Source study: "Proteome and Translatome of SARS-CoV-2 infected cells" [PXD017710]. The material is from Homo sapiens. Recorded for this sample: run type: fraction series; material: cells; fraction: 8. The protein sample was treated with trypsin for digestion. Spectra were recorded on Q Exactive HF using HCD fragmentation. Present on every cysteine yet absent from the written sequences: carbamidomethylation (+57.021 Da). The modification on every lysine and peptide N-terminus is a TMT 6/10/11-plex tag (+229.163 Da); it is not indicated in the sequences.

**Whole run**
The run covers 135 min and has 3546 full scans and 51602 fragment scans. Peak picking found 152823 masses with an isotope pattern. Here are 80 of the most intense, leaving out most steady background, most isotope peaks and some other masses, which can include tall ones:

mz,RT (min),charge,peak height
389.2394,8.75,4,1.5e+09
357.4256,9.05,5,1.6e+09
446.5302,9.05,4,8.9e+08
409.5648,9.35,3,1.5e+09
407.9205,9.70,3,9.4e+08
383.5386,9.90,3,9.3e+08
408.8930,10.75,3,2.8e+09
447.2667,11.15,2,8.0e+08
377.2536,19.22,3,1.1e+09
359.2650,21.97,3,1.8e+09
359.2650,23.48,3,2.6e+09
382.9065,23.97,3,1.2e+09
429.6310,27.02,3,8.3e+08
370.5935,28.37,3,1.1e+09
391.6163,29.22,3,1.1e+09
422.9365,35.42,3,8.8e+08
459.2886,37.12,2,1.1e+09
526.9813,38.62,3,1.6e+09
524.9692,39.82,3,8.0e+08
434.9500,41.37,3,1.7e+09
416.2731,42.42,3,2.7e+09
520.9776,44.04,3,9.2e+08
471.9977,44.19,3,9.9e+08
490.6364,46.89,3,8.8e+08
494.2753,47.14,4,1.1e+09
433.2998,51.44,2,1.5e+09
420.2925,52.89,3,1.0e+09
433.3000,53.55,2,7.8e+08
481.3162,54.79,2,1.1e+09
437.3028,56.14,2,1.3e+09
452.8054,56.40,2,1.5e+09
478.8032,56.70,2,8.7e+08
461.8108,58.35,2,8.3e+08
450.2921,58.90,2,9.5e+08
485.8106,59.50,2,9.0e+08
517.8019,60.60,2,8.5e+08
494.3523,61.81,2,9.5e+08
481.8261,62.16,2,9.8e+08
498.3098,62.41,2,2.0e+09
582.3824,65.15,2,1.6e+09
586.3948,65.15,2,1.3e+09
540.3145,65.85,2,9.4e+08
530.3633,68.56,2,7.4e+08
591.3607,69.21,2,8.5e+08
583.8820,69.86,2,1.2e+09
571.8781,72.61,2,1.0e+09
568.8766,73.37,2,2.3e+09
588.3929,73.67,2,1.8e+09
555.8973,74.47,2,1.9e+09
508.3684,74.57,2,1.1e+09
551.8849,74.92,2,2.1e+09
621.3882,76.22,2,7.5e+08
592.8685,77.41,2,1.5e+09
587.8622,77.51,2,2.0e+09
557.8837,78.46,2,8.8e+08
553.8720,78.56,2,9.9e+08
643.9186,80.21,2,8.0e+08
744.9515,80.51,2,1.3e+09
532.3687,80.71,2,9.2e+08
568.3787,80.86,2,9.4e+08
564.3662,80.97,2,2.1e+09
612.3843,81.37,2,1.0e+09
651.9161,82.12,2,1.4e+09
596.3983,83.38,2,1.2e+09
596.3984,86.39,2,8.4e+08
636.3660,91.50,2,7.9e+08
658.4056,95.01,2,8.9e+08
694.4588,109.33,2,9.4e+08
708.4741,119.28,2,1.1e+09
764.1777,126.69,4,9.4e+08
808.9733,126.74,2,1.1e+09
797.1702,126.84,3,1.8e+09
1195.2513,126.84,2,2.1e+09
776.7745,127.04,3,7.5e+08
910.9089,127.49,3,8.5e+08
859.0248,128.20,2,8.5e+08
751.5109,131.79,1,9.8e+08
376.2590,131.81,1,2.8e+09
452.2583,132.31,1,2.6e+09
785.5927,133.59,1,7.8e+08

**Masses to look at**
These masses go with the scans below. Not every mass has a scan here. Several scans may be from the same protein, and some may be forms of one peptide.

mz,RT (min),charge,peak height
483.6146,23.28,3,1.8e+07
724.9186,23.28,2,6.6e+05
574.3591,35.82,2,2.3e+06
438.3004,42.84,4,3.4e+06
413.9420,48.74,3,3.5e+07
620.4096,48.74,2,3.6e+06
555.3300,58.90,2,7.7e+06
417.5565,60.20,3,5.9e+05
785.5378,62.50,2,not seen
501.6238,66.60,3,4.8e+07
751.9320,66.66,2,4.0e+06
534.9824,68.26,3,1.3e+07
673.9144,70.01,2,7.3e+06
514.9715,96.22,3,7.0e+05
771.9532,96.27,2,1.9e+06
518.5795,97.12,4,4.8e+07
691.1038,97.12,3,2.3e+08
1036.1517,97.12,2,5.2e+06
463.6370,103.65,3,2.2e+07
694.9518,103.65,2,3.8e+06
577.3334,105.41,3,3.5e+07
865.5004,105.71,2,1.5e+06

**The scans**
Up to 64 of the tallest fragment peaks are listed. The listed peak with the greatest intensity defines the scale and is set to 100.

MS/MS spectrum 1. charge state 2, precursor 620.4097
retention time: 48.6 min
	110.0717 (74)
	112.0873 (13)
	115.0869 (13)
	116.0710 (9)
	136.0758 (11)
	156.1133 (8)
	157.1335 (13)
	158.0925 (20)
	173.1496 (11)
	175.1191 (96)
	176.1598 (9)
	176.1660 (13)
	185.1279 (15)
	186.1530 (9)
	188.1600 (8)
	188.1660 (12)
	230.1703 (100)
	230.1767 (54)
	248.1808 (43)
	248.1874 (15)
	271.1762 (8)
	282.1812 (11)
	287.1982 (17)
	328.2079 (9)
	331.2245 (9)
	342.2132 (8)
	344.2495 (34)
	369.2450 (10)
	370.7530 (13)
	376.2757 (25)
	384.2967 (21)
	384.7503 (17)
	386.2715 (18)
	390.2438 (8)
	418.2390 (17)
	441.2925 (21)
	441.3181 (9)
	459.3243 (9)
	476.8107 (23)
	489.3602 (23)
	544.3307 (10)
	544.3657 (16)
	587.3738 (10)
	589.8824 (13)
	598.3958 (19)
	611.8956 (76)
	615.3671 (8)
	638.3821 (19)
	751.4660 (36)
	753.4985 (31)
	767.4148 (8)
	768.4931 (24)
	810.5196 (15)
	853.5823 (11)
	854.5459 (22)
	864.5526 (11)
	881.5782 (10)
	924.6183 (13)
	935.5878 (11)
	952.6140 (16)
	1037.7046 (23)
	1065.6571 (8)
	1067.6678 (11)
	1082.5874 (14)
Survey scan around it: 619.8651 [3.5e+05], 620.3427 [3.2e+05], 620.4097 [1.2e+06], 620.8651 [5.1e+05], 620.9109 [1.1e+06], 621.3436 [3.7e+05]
Peak labels: 175.1191 [y(1)], 753.4985 [y(7)], 854.5459 [y(8)], 386.2715 [b(1)], 328.2079 [b(4)++], 768.4931 [b(5)], 384.7503 [b(5)++], 881.5782 [b(6)], 441.2925 [b(6)++], 952.6140 [b(7)], 476.8107 [b(7)++], 158.0925 [y(1)-NH3], 271.1762 [y(2)-NH3], 342.2132 [y(3)-NH3], 638.3821 [b(4)-NH3], 751.4660 [b(5)-NH3], 864.5526 [b(6)-NH3], 935.5878 [b(7)-NH3], 459.3243 [a(2)], 853.5823 [a(6)], 924.6183 [a(7)], 611.8956 [prec-NH3++], 282.1812 [int(PAL)], 112.0873 [imm(R-NH3)], 230.1703 [whole tag]
Assignment: RTPALIALR
Confidence: 99%
Not ruled out: none
Source protein: Aldo-keto reductase family 1 member C1 (AKR1C1, Q04828) (or a close relative)

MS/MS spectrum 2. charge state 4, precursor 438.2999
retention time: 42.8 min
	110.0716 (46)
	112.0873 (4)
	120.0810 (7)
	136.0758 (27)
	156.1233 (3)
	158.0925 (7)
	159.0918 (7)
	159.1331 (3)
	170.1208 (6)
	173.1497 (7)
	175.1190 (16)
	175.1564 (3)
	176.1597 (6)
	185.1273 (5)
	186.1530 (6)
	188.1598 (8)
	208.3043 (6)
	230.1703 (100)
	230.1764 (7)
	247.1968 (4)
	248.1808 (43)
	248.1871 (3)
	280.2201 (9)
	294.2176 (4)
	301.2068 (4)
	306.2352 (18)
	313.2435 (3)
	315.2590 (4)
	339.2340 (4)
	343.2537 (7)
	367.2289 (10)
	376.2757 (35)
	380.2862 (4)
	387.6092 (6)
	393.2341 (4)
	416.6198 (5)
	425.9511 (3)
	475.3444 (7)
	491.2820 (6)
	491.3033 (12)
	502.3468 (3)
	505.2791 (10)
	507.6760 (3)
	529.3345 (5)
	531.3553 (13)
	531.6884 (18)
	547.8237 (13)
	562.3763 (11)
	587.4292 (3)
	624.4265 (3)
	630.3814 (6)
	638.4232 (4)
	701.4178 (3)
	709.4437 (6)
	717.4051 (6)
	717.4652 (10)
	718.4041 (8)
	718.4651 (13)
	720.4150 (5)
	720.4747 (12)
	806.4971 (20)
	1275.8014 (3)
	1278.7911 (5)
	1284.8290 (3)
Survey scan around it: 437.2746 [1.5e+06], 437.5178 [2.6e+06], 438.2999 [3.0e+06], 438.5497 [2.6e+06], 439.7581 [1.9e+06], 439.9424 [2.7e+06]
Peak labels: 376.2757 [y(1)], 475.3444 [y(2)], 562.3763 [y(3)], 709.4437 [y(4)], 806.4971 [y(5)], 587.4292 [b(1)], 294.2176 [b(1)++], 638.4232 [b(5)++], 425.9511 [b(5)+++], 120.0810 [imm(F)], 230.1703 [whole tag]
Assignment: KKPFSVK
Confidence: 99%
Not ruled out: none
Source protein: Guanine nucleotide-binding protein-like 1 (GNL1, P36915)

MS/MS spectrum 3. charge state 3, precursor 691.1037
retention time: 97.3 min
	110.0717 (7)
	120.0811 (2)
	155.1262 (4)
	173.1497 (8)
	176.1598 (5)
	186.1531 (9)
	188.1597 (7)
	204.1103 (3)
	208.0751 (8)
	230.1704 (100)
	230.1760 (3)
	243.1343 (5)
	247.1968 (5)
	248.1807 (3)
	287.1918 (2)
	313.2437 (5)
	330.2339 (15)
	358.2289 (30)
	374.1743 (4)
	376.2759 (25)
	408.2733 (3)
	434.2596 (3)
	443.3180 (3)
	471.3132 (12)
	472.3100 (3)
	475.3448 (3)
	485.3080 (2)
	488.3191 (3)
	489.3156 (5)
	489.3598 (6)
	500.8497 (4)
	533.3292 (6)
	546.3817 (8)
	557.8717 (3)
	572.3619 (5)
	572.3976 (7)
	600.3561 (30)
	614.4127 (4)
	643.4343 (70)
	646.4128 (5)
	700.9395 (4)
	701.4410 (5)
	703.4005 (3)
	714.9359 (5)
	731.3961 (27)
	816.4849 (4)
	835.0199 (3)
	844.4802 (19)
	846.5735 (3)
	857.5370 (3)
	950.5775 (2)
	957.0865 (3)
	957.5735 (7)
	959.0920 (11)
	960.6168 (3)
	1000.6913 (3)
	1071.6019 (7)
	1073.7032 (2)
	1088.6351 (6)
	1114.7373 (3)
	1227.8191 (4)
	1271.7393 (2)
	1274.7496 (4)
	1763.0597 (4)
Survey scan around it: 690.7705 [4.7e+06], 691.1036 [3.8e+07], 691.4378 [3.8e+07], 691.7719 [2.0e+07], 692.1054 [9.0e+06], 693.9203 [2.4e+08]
Peak labels: 376.2759 [y(1)], 489.3598 [y(2)], 546.3817 [y(3)], 643.4343 [y(4)], 1000.6913 [y(5)], 500.8497 [y(5)++], 1114.7373 [y(6)], 557.8717 [y(6)++], 1227.8191 [y(7)], 614.4127 [y(7)++], 857.5370 [y(11)++], 358.2289 [b(1)], 471.3132 [b(2)], 600.3561 [b(3)], 731.3961 [b(4)], 844.4802 [b(5)], 1071.6019 [b(7)], 714.9359 [b(8)++], 330.2339 [a(1)], 443.3180 [a(2)], 572.3619 [a(3)], 703.4005 [a(4)], 816.4849 [a(5)], 243.1343 [int(LE)], 374.1743 [int(LEM)], 472.3100 [int(NK)], 230.1704 [whole tag]
Assignment: QLEMILNKPGLK
Confidence: 99%
Not ruled out: none
Source protein: Aldo-keto reductase family 1 member C1 (AKR1C1, Q04828) (or a close relative)

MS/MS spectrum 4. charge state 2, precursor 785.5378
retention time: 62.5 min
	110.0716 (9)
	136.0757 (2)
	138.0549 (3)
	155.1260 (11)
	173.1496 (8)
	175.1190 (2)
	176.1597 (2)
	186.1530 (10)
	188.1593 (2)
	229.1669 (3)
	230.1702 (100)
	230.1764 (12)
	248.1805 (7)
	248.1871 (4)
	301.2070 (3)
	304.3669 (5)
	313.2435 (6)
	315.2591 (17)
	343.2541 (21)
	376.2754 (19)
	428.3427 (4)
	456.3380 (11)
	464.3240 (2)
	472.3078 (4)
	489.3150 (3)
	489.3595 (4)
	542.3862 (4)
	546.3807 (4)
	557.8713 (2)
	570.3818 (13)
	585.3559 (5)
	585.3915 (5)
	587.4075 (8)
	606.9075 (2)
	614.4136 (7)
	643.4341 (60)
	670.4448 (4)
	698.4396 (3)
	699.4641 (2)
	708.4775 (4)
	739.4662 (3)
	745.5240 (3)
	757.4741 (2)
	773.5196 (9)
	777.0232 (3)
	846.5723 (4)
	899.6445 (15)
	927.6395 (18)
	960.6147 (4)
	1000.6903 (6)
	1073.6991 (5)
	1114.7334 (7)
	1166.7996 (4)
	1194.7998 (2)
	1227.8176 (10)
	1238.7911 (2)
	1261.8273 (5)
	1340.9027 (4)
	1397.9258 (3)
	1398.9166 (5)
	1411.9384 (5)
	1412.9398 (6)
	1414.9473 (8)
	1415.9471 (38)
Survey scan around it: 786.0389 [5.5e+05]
Relative to scan 3, the neutral mass is about 501.23 Da lighter. Shared peaks include that scan's y(2), y(3), y(4), y(5), y(6), y(6)++, y(7) and y(7)++. Moved by the same mass, divided by the ion's charge: that scan's b(5) to 343.2541 (b(1) here), b(7) to 570.3818 (b(3) here), b(8)++ to 464.3240 (b(4)++ here).
Peak labels: 376.2754 [y(1)], 489.3595 [y(2)], 546.3807 [y(3)], 643.4341 [y(4)], 1000.6903 [y(5)], 1114.7334 [y(6)], 557.8713 [y(6)++], 1227.8176 [y(7)], 614.4136 [y(7)++], 343.2541 [b(1)], 456.3380 [b(2)], 570.3818 [b(3)], 927.6395 [b(4)], 464.3240 [b(4)++], 1194.7998 [b(7)], 315.2591 [a(1)], 428.3427 [a(2)], 542.3862 [a(3)], 899.6445 [a(4)], 1166.7996 [a(7)], 777.0232 [prec-NH3++], 585.3915 [int(LNK)], 230.1702 [whole tag]
Assignment: ILNKPGLK
Confidence: 95%
Not ruled out: none
Source protein: Aldo-keto reductase family 1 member C1 (AKR1C1, Q04828) (or a close relative)

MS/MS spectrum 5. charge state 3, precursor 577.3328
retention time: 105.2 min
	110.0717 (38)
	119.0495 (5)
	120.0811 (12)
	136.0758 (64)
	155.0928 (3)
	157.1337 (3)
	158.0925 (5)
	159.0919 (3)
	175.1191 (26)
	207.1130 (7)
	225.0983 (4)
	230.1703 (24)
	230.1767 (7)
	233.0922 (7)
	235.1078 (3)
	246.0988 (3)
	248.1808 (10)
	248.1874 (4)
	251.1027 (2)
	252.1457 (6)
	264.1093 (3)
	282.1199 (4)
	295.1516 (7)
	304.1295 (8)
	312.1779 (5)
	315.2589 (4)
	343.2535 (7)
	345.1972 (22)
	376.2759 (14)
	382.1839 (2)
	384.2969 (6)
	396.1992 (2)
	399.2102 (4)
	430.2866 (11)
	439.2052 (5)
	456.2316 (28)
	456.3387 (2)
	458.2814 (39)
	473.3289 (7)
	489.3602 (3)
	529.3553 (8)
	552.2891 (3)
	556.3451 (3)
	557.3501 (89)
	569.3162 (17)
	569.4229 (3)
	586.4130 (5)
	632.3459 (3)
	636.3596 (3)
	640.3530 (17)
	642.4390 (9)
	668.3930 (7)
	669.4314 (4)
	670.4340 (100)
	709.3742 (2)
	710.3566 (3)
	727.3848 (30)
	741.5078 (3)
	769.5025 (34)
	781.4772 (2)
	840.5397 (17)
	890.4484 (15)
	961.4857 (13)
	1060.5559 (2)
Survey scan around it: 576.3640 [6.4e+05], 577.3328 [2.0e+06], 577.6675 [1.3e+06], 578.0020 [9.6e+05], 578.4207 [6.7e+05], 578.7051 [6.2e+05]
Peak labels: 175.1191 [y(1)], 312.1779 [y(2)], 399.2102 [y(3)], 456.2316 [y(4)], 569.3162 [y(5)], 640.3530 [y(6)], 727.3848 [y(7)], 890.4484 [y(8)], 961.4857 [y(9)], 1060.5559 [y(10)], 345.1972 [b(1)], 458.2814 [b(2)], 557.3501 [b(3)], 670.4340 [b(4)], 769.5025 [b(5)], 840.5397 [b(6)], 158.0925 [y(1)-NH3], 295.1516 [y(2)-NH3], 382.1839 [y(3)-NH3], 439.2052 [y(4)-NH3], 552.2891 [y(5)-NH3], 709.3742 [y(7)-H2O], 710.3566 [y(7)-NH3], 430.2866 [a(2)], 529.3553 [a(3)], 642.4390 [a(4)], 741.5078 [a(5)], 207.1130 [int(AY-CO)], 225.0983 [int(SH)], 233.0922 [int(YS-H2O)], 235.1078 [int(AY)], 251.1027 [int(YS)], 264.1093 [int(GSH-H2O)], 282.1199 [int(GSH)], 110.0717 [imm(H)], 136.0758 [imm(Y)], 230.1703 [whole tag]
Assignment: DIVLVAYSALGSHR
Confidence: 99%
Not ruled out: none
Source protein: Aldo-keto reductase family 1 member C1 (AKR1C1, Q04828) (or a close relative)

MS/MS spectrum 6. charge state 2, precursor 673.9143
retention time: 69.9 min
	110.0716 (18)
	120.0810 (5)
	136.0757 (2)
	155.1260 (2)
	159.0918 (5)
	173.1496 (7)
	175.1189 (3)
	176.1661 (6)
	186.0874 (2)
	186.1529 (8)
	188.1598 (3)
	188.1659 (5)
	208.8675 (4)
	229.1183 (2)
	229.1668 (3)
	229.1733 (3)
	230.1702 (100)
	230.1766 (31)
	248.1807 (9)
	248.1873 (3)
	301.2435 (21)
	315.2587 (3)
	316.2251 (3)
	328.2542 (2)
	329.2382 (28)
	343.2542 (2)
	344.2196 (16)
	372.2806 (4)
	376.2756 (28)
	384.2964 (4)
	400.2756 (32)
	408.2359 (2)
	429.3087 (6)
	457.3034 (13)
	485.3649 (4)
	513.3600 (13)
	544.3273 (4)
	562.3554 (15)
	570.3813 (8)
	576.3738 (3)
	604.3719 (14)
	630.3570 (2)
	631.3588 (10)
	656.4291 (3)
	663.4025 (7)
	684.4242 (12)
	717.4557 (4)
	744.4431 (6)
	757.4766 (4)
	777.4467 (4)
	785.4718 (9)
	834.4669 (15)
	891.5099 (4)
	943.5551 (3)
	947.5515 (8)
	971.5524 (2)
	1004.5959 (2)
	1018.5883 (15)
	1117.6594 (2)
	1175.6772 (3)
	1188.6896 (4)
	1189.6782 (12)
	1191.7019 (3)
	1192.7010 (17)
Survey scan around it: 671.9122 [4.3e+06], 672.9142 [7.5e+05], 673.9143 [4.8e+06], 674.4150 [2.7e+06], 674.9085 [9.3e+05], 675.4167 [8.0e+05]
Peak labels: 376.2756 [y(1)], 562.3554 [y(2)], 663.4025 [y(3)], 777.4467 [y(4)], 834.4669 [y(5)], 947.5515 [y(6)], 1018.5883 [y(7)], 329.2382 [b(1)], 400.2756 [b(2)], 513.3600 [b(3)], 570.3813 [b(4)], 684.4242 [b(5)], 785.4718 [b(6)], 971.5524 [b(7)], 301.2435 [a(1)], 372.2806 [a(2)], 485.3649 [a(3)], 656.4291 [a(5)], 757.4766 [a(6)], 943.5551 [a(7)], 159.0918 [imm(W)], 230.1702 [whole tag]
Assignment: VALGNTWK
Confidence: 99%
Not ruled out: none
Source protein: Structural maintenance of chromosomes protein 2 (SMC2, O95347)

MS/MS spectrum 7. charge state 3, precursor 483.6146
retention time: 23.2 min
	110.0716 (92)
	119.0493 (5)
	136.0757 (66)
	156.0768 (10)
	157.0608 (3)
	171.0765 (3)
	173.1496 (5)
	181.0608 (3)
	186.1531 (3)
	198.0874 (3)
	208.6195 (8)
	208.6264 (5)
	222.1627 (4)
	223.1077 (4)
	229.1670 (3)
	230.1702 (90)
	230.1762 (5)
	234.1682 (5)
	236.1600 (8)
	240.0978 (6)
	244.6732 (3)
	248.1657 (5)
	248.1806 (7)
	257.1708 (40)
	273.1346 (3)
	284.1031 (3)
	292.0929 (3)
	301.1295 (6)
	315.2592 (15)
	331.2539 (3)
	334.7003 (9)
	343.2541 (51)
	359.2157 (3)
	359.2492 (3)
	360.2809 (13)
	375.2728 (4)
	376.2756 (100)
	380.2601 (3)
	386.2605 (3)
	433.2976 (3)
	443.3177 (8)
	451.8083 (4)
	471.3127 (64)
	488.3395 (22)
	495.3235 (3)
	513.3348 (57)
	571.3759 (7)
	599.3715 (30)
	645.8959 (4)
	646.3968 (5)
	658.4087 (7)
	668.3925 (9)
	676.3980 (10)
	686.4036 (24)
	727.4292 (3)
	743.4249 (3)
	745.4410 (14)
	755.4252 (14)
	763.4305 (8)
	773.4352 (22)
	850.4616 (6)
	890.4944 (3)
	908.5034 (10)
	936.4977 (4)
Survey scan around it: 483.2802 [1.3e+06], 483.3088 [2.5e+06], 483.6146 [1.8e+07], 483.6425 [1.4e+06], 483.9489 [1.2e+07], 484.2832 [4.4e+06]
Peak labels: 376.2756 [y(1)], 513.3348 [y(2)], 257.1708 [y(2)++], 676.3980 [y(3)], 763.4305 [y(4)], 850.4616 [y(5)], 343.2541 [b(1)], 471.3127 [b(2)], 599.3715 [b(3)], 686.4036 [b(4)], 773.4352 [b(5)], 936.4977 [b(6)], 359.2492 [y(1)-NH3], 495.3235 [y(2)-H2O], 668.3925 [b(4)-H2O], 755.4252 [b(5)-H2O], 315.2592 [a(1)], 443.3177 [a(2)], 571.3759 [a(3)], 658.4087 [a(4)], 745.4410 [a(5)], 908.5034 [a(6)], 273.1346 [int(YH-CO)], 301.1295 [int(YH)], 110.0716 [imm(H)], 136.0757 [imm(Y)], 230.1702 [whole tag]
Assignment: LQQSSYHK
Confidence: 99%
Not ruled out: none
Source protein: Structural maintenance of chromosomes protein 2 (SMC2, O95347)

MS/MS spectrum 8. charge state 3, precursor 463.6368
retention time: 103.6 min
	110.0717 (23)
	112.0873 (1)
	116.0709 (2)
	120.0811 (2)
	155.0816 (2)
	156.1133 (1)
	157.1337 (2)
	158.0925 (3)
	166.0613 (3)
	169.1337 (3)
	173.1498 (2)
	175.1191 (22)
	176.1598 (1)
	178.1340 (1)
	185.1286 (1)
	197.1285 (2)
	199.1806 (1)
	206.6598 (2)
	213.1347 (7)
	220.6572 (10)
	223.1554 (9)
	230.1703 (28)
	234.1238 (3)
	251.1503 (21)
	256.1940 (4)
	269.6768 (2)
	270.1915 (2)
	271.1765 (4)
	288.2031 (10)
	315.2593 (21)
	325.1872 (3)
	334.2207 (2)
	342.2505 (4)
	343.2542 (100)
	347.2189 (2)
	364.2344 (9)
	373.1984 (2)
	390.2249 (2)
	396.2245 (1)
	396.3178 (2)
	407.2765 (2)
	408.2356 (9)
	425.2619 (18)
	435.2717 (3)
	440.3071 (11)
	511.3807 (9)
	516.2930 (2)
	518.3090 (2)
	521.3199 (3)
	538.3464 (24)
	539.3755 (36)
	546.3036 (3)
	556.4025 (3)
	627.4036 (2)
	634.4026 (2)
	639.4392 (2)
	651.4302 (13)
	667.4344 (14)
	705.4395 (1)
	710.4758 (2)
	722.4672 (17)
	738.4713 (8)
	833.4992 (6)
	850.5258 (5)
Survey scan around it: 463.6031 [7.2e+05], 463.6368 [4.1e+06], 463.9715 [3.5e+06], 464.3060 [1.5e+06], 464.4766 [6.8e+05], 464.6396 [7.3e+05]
Peak labels: 175.1191 [y(1)], 288.2031 [y(2)], 425.2619 [y(3)], 213.1347 [y(3)++], 538.3464 [y(4)], 269.6768 [y(4)++], 651.4302 [y(5)], 722.4672 [y(6)], 850.5258 [y(7)], 343.2542 [b(1)], 440.3071 [b(2)], 539.3755 [b(3)], 667.4344 [b(4)], 738.4713 [b(5)], 158.0925 [y(1)-NH3], 270.1915 [y(2)-H2O], 271.1765 [y(2)-NH3], 408.2356 [y(3)-NH3], 521.3199 [y(4)-NH3], 634.4026 [y(5)-NH3], 705.4395 [y(6)-NH3], 833.4992 [y(7)-NH3], 315.2593 [a(1)], 511.3807 [a(3)], 639.4392 [a(4)], 710.4758 [a(5)], 157.1337 [int(AL-CO)], 169.1337 [int(PV-CO)], 185.1286 [int(AL)], 197.1285 [int(PV)], 223.1554 [int(LH-CO)], 251.1503 [int(LH)], 325.1872 [int(PVQ)], 364.2344 [int(LLH)], 396.2245 [int(PVQA)], 435.2717 [int(ALLH)], 110.0717 [imm(H)], 112.0873 [imm(R-NH3)], 230.1703 [whole tag]
Assignment: IPVQALLHLR
Confidence: 99%
Not ruled out: none
Source protein: Guanine nucleotide-binding protein-like 1 (GNL1, P36915)

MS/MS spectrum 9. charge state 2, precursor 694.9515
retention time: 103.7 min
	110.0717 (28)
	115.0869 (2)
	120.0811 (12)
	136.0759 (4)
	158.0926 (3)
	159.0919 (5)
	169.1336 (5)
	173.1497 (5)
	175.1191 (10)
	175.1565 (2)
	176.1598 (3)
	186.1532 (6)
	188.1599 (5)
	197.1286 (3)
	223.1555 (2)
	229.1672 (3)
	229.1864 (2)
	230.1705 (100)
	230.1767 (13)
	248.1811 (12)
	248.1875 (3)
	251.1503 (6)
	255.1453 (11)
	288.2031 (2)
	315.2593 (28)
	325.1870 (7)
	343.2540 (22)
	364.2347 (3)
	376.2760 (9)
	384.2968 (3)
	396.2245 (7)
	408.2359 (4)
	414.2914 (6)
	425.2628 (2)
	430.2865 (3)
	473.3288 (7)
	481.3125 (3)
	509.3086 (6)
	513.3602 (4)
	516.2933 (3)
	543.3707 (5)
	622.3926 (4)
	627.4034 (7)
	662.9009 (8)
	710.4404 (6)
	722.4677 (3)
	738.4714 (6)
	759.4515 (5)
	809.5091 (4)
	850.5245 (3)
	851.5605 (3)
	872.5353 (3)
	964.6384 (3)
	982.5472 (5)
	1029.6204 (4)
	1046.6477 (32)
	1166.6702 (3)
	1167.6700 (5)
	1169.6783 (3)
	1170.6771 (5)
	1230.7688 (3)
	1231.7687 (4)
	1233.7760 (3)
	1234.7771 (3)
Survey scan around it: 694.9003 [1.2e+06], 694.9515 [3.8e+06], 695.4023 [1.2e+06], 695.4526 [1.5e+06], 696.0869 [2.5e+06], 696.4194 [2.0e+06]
The same neutral mass as scan 8, in a different charge state and at about the same time. The peaks in common include scan 8's b(1), b(5), y(1), y(2), y(3), y(6) and y(7).
Peak labels: 175.1191 [y(1)], 288.2031 [y(2)], 425.2628 [y(3)], 722.4677 [y(6)], 850.5245 [y(7)], 1046.6477 [y(9)], 343.2540 [b(1)], 738.4714 [b(5)], 851.5605 [b(6)], 964.6384 [b(7)], 158.0926 [y(1)-NH3], 408.2359 [y(3)-NH3], 1029.6204 [y(9)-NH3], 315.2593 [a(1)], 325.1870 [int(PVQ)], 364.2347 [int(LLH)], 396.2245 [int(PVQA)], 509.3086 [int(PVQAL)], 622.3926 [int(PVQALL)], 110.0717 [imm(H)], 230.1705 [whole tag]
Assignment: IPVQALLHLR
Confidence: 99%
Not ruled out: none
Source protein: Guanine nucleotide-binding protein-like 1 (GNL1, P36915)

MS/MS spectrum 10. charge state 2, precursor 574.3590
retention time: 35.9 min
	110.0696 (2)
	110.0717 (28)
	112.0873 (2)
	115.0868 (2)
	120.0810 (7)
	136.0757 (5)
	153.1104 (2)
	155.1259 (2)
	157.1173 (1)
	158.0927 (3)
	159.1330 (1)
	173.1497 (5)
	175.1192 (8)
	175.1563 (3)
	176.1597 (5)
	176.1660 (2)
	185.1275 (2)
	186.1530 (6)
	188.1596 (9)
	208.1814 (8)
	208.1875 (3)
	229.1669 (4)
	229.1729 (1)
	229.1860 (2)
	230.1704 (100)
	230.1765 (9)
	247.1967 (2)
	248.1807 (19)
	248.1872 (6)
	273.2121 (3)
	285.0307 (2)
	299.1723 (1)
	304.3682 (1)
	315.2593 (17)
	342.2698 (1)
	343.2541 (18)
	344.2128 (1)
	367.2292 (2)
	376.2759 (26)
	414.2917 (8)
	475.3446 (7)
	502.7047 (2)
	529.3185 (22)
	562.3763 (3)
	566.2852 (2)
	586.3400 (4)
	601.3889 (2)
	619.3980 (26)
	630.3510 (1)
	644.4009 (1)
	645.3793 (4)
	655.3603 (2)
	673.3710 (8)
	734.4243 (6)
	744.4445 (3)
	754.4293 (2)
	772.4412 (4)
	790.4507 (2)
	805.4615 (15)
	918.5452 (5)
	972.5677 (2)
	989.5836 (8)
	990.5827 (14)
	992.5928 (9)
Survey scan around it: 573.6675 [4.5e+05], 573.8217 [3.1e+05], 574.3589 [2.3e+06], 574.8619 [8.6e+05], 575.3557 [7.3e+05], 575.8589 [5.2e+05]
Peak labels: 376.2759 [y(1)], 475.3446 [y(2)], 562.3763 [y(3)], 619.3980 [y(4)], 734.4243 [y(5)], 805.4615 [y(6)], 343.2541 [b(1)], 414.2917 [b(2)], 529.3185 [b(3)], 586.3400 [b(4)], 673.3710 [b(5)], 772.4412 [b(6)], 601.3889 [y(4)-H2O], 655.3603 [b(5)-H2O], 754.4293 [b(6)-H2O], 315.2593 [a(1)], 645.3793 [a(5)], 744.4445 [a(6)], 230.1704 [whole tag]
Assignment: IADGSVK
Confidence: 99%
Not ruled out: none
Source protein: Aldo-keto reductase family 1 member C1 (AKR1C1, Q04828) (or a close relative)

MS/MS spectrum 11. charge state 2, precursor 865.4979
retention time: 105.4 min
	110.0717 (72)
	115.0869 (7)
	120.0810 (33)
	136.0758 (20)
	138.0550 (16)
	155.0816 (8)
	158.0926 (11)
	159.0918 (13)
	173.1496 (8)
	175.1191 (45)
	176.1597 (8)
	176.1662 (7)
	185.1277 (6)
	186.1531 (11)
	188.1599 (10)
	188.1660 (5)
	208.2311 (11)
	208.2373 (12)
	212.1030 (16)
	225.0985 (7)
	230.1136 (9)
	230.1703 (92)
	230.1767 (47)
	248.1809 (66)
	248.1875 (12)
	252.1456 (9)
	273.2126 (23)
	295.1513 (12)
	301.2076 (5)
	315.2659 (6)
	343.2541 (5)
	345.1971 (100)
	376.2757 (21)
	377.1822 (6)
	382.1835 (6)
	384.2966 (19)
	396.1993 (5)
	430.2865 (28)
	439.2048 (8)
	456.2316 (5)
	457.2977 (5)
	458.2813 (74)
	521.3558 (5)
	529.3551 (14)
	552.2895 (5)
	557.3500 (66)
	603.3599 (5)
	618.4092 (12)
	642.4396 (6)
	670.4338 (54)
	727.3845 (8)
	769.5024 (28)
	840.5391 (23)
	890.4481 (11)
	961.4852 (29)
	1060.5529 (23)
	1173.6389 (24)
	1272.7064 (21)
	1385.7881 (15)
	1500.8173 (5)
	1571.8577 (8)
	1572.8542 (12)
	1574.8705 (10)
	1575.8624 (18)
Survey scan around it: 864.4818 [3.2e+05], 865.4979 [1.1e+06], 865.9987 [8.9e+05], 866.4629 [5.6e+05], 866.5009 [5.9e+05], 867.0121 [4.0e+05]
Same neutral mass as scan 5, in a different charge state and at about the same time. Recurring here: that scan's b(5), b(6), y(1), y(4), y(7), y(8), y(9) and y(10).
Peak labels: 175.1191 [y(1)], 456.2316 [y(4)], 727.3845 [y(7)], 890.4481 [y(8)], 961.4852 [y(9)], 1060.5529 [y(10)], 1173.6389 [y(11)], 1272.7064 [y(12)], 1385.7881 [y(13)], 345.1971 [b(1)], 458.2813 [b(2)], 557.3500 [b(3)], 670.4338 [b(4)], 769.5024 [b(5)], 840.5391 [b(6)], 158.0926 [y(1)-NH3], 295.1513 [y(2)-NH3], 382.1835 [y(3)-NH3], 439.2048 [y(4)-NH3], 552.2895 [y(5)-NH3], 430.2865 [a(2)], 529.3551 [a(3)], 642.4396 [a(4)], 185.1277 [int(AL)], 225.0985 [int(SH)], 110.0717 [imm(H)], 136.0758 [imm(Y)], 230.1703 [whole tag]
Assignment: DIVLVAYSALGSHR
Confidence: 99%
Not ruled out: none
Source protein: Aldo-keto reductase family 1 member C1 (AKR1C1, Q04828) (or a close relative)

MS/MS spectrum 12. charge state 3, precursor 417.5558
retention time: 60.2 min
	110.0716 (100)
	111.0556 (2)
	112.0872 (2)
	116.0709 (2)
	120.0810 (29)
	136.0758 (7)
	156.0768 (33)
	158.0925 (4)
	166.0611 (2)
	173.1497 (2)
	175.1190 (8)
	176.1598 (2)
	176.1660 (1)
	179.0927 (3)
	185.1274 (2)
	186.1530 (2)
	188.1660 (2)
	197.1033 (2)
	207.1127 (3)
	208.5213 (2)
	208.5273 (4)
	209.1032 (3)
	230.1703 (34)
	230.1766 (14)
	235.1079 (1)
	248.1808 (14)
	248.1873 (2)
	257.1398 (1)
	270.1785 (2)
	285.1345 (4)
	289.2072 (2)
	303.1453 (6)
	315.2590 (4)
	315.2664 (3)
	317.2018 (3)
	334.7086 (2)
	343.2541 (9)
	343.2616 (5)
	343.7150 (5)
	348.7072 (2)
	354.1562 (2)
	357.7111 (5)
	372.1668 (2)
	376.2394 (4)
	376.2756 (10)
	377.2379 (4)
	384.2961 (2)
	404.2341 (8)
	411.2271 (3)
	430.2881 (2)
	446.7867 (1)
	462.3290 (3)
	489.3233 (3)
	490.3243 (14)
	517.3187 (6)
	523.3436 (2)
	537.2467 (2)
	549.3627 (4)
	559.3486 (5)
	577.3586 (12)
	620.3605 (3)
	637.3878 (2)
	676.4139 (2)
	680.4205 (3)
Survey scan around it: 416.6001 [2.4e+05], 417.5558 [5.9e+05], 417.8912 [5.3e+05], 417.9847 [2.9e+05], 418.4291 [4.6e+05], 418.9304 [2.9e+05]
Peak labels: 175.1190 [y(1)], 537.2467 [y(4)], 343.2541 [b(1)], 490.3243 [b(2)], 577.3586 [b(3)], 357.7111 [b(4)++], 158.0925 [y(1)-NH3], 372.1668 [y(6)-H2O++], 559.3486 [b(3)-H2O], 348.7072 [b(4)-H2O++], 315.2590 [a(1)], 462.3290 [a(2)], 549.3627 [a(3)], 207.1127 [int(FS-CO)], 235.1079 [int(FS)], 110.0716 [imm(H)], 112.0872 [imm(R-NH3)], 120.0810 [imm(F)], 230.1703 [whole tag]
Assignment: LFSHNM(+15.99)TR
Confidence: 45%
Not ruled out: none
Source protein: Baculoviral IAP repeat-containing protein 1 (NAIP, Q13075), if the peptide is right

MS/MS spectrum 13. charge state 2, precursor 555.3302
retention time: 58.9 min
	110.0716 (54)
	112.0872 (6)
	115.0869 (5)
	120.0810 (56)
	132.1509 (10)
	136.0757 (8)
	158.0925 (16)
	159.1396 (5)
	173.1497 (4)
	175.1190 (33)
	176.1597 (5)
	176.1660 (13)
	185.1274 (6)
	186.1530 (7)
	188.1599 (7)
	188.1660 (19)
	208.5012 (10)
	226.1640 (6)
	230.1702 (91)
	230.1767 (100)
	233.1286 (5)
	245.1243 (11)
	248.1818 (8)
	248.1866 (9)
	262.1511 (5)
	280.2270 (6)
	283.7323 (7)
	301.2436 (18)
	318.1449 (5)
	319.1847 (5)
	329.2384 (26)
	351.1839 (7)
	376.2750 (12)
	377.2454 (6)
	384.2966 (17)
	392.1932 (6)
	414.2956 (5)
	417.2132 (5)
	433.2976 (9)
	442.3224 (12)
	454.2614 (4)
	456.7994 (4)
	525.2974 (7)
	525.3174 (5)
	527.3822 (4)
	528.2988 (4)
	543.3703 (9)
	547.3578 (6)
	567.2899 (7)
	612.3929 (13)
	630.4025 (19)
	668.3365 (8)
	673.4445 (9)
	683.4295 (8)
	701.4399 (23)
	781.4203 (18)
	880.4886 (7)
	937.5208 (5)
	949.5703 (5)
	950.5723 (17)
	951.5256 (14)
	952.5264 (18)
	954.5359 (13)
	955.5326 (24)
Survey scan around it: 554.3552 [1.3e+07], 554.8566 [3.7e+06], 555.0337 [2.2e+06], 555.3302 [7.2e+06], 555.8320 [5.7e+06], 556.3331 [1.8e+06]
Peak labels: 175.1190 [y(1)], 262.1511 [y(2)], 567.2899 [y(5)], 668.3365 [y(6)], 781.4203 [y(7)], 329.2384 [b(1)], 442.3224 [b(2)], 543.3703 [b(3)], 630.4025 [b(4)], 701.4399 [b(5)], 158.0925 [y(1)-NH3], 245.1243 [y(2)-NH3], 392.1932 [y(3)-NH3], 612.3929 [b(4)-H2O], 683.4295 [b(5)-H2O], 301.2436 [a(1)], 673.4445 [a(5)], 112.0872 [imm(R-NH3)], 120.0810 [imm(F)], 230.1702 [whole tag]
Assignment: VLTSAFSR
Confidence: 99%
Not ruled out: none
Source protein: N-terminal kinase-like protein (SCYL1, Q96KG9)

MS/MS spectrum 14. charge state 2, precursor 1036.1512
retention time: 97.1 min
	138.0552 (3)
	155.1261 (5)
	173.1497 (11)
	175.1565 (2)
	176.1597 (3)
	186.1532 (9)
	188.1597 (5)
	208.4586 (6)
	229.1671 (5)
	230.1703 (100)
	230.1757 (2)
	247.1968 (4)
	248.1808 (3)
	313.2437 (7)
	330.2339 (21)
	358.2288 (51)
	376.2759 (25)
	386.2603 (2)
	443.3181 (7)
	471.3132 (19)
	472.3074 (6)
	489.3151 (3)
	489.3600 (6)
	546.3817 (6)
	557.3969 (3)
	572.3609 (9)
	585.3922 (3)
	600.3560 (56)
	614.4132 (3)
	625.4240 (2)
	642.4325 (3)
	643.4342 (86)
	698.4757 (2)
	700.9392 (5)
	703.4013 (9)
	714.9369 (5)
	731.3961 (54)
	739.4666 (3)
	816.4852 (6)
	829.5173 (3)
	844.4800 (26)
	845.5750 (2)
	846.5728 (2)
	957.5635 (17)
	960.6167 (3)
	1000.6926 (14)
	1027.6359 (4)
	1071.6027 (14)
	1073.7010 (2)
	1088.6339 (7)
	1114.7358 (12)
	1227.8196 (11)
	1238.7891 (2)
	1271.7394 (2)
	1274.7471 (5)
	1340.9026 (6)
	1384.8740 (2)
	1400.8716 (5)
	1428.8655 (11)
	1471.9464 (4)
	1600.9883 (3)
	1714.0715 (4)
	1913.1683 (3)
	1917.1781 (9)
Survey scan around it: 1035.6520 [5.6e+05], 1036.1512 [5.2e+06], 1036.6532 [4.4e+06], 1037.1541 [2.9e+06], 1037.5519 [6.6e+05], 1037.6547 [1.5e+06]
Same neutral mass as scan 3, in a different charge state and at about the same time. The peaks in common include scan 3's y(1), y(2), y(3), y(4), y(5), y(6), y(7) and y(7)++.
Peak labels: 376.2759 [y(1)], 489.3600 [y(2)], 546.3817 [y(3)], 643.4342 [y(4)], 1000.6926 [y(5)], 1114.7358 [y(6)], 1227.8196 [y(7)], 614.4132 [y(7)++], 1340.9026 [y(8)], 1471.9464 [y(9)], 1600.9883 [y(10)], 1714.0715 [y(11)], 358.2288 [b(1)], 471.3132 [b(2)], 600.3560 [b(3)], 731.3961 [b(4)], 844.4800 [b(5)], 957.5635 [b(6)], 1071.6027 [b(7)], 1428.8655 [b(8)], 714.9369 [b(8)++], 625.4240 [y(4)-H2O], 330.2339 [a(1)], 443.3181 [a(2)], 572.3609 [a(3)], 703.4013 [a(4)], 816.4852 [a(5)], 1400.8716 [a(8)], 1027.6359 [prec-NH3++], 472.3074 [int(NK)], 585.3922 [int(LNK)], 698.4757 [int(ILNK)], 230.1703 [whole tag]
Assignment: QLEMILNKPGLK
Confidence: 99%
Not ruled out: none
Source protein: Aldo-keto reductase family 1 member C1 (AKR1C1, Q04828) (or a close relative)

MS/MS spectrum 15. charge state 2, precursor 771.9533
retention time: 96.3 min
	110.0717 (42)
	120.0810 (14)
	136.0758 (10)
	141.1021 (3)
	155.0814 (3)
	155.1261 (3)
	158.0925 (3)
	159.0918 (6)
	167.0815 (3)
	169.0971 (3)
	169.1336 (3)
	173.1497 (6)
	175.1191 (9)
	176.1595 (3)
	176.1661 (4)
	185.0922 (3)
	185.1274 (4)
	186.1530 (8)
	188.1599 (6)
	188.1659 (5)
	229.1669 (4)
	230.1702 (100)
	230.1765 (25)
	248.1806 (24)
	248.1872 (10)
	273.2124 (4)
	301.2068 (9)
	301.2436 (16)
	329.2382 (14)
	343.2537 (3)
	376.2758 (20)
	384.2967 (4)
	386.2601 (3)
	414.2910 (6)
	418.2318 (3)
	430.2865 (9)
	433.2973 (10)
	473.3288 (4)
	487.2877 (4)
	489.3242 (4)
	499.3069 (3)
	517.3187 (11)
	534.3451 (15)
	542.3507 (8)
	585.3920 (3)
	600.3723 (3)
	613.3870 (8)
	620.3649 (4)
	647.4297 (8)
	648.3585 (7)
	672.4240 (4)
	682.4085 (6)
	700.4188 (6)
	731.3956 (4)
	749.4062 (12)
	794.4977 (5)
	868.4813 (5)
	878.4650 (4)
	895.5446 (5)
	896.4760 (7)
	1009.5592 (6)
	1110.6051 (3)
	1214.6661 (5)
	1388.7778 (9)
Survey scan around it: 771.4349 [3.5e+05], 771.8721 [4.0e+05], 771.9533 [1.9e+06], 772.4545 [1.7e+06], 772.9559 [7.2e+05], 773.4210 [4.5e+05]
Peak labels: 376.2758 [y(1)], 433.2973 [y(2)], 534.3451 [y(3)], 647.4297 [y(4)], 794.4977 [y(5)], 895.5446 [y(6)], 1214.6661 [y(9)], 329.2382 [b(1)], 430.2865 [b(2)], 517.3187 [b(3)], 648.3585 [b(4)], 749.4062 [b(5)], 896.4760 [b(6)], 1009.5592 [b(7)], 1110.6051 [b(8)], 499.3069 [b(3)-H2O], 731.3956 [b(5)-H2O], 878.4650 [b(6)-H2O], 301.2436 [a(1)], 489.3242 [a(3)], 620.3649 [a(4)], 868.4813 [a(6)], 120.0810 [imm(F)], 230.1702 [whole tag]
Assignment: VTSMTFLTGK
Confidence: 99%
Not ruled out: none
Source protein: E3 ubiquitin-protein ligase MYCBP2 (MYCBP2, O75592)

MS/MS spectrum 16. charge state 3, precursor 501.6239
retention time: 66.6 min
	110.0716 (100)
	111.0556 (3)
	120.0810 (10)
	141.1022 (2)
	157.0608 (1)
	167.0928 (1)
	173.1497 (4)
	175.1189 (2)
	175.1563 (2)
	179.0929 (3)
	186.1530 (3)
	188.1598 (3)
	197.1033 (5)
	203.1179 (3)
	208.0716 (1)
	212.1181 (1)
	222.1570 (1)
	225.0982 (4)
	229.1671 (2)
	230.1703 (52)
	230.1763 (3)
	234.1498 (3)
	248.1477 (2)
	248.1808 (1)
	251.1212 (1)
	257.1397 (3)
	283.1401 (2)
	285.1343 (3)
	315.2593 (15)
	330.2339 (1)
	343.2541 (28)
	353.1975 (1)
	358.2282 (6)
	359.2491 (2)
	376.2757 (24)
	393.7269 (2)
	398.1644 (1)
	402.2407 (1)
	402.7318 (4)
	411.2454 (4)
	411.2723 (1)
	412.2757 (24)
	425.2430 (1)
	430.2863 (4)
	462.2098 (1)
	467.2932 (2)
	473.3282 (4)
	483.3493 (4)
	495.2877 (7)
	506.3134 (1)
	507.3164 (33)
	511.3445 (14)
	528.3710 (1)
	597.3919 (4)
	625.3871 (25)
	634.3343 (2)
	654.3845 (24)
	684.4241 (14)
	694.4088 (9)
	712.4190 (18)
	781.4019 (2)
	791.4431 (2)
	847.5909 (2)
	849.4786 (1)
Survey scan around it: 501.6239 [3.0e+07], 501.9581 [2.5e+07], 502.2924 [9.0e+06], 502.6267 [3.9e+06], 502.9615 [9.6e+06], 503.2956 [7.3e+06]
Peak labels: 376.2757 [y(1)], 507.3164 [y(2)], 654.3845 [y(3)], 791.4431 [y(4)], 343.2541 [b(1)], 412.2757 [b(2)], 511.3445 [b(3)], 625.3871 [b(4)], 712.4190 [b(5)], 849.4786 [b(6)], 425.2430 [b(6)++], 359.2491 [y(1)-NH3], 694.4088 [b(5)-H2O], 315.2593 [a(1)], 483.3493 [a(3)], 597.3919 [a(4)], 684.4241 [a(5)], 197.1033 [int(SH-CO)], 225.0982 [int(SH)], 257.1397 [int(HF-CO)], 283.1401 [int(S(-18.01)VN)], 285.1343 [int(HF)], 110.0716 [imm(H)], 120.0810 [imm(F)], 230.1703 [whole tag]
Assignment: LS(-18.01)VNSHFMK
Confidence: 85%
Not ruled out: none
Source protein: Acyl carrier protein, mitochondrial (NDUFAB1, O14561)

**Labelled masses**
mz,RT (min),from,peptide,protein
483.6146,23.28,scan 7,LQQSSYHK,SMC2
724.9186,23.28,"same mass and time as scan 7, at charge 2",LQQSSYHK,SMC2
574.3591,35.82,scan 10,IADGSVK,AKR1C1 (or a close relative)
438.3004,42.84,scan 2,KKPFSVK,GNL1
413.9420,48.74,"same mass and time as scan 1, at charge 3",RTPALIALR,AKR1C1 (or a close relative)
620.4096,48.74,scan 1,RTPALIALR,AKR1C1 (or a close relative)
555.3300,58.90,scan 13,VLTSAFSR,SCYL1
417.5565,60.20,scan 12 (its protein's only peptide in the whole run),LFSHNM(+15.99)TR (only a guess),"NAIP, if the peptide is right (rests on one peptide)"
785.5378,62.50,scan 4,ILNKPGLK,AKR1C1 (or a close relative)
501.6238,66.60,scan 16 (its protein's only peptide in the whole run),LS(-18.01)VNSHFMK,NDUFAB1 (rests on one peptide)
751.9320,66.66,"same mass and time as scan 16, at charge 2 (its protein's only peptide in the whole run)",LS(-18.01)VNSHFMK,NDUFAB1 (rests on one peptide)
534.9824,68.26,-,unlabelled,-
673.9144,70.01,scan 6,VALGNTWK,SMC2
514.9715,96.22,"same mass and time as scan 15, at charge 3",VTSMTFLTGK,MYCBP2
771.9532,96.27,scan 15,VTSMTFLTGK,MYCBP2
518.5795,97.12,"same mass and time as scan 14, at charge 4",QLEMILNKPGLK,AKR1C1 (or a close relative)
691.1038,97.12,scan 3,QLEMILNKPGLK,AKR1C1 (or a close relative)
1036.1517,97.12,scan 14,QLEMILNKPGLK,AKR1C1 (or a close relative)
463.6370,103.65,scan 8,IPVQALLHLR,GNL1
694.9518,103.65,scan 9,IPVQALLHLR,GNL1
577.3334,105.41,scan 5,DIVLVAYSALGSHR,AKR1C1 (or a close relative)
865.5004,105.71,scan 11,DIVLVAYSALGSHR,AKR1C1 (or a close relative)

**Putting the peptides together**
- Scans 1, 3, 4, 5, 10, 11 and 14: 5 peptides of Aldo-keto reductase family 1 member C1 (AKR1C1, Q04828). These scans cover residues 69-75, 172-183, 210-223 and 250-258 of its 323 residues. Each could also come from a close relative.
- Scans 2, 8 and 9: 2 peptides of Guanine nucleotide-binding protein-like 1 (GNL1, P36915). These scans cover residues 4-10 and 451-460 of its 607 residues.
- Scans 6 and 7: 2 peptides of Structural maintenance of chromosomes protein 2 (SMC2, O95347). These scans cover residues 733-740 and 1072-1079 of its 1197 residues.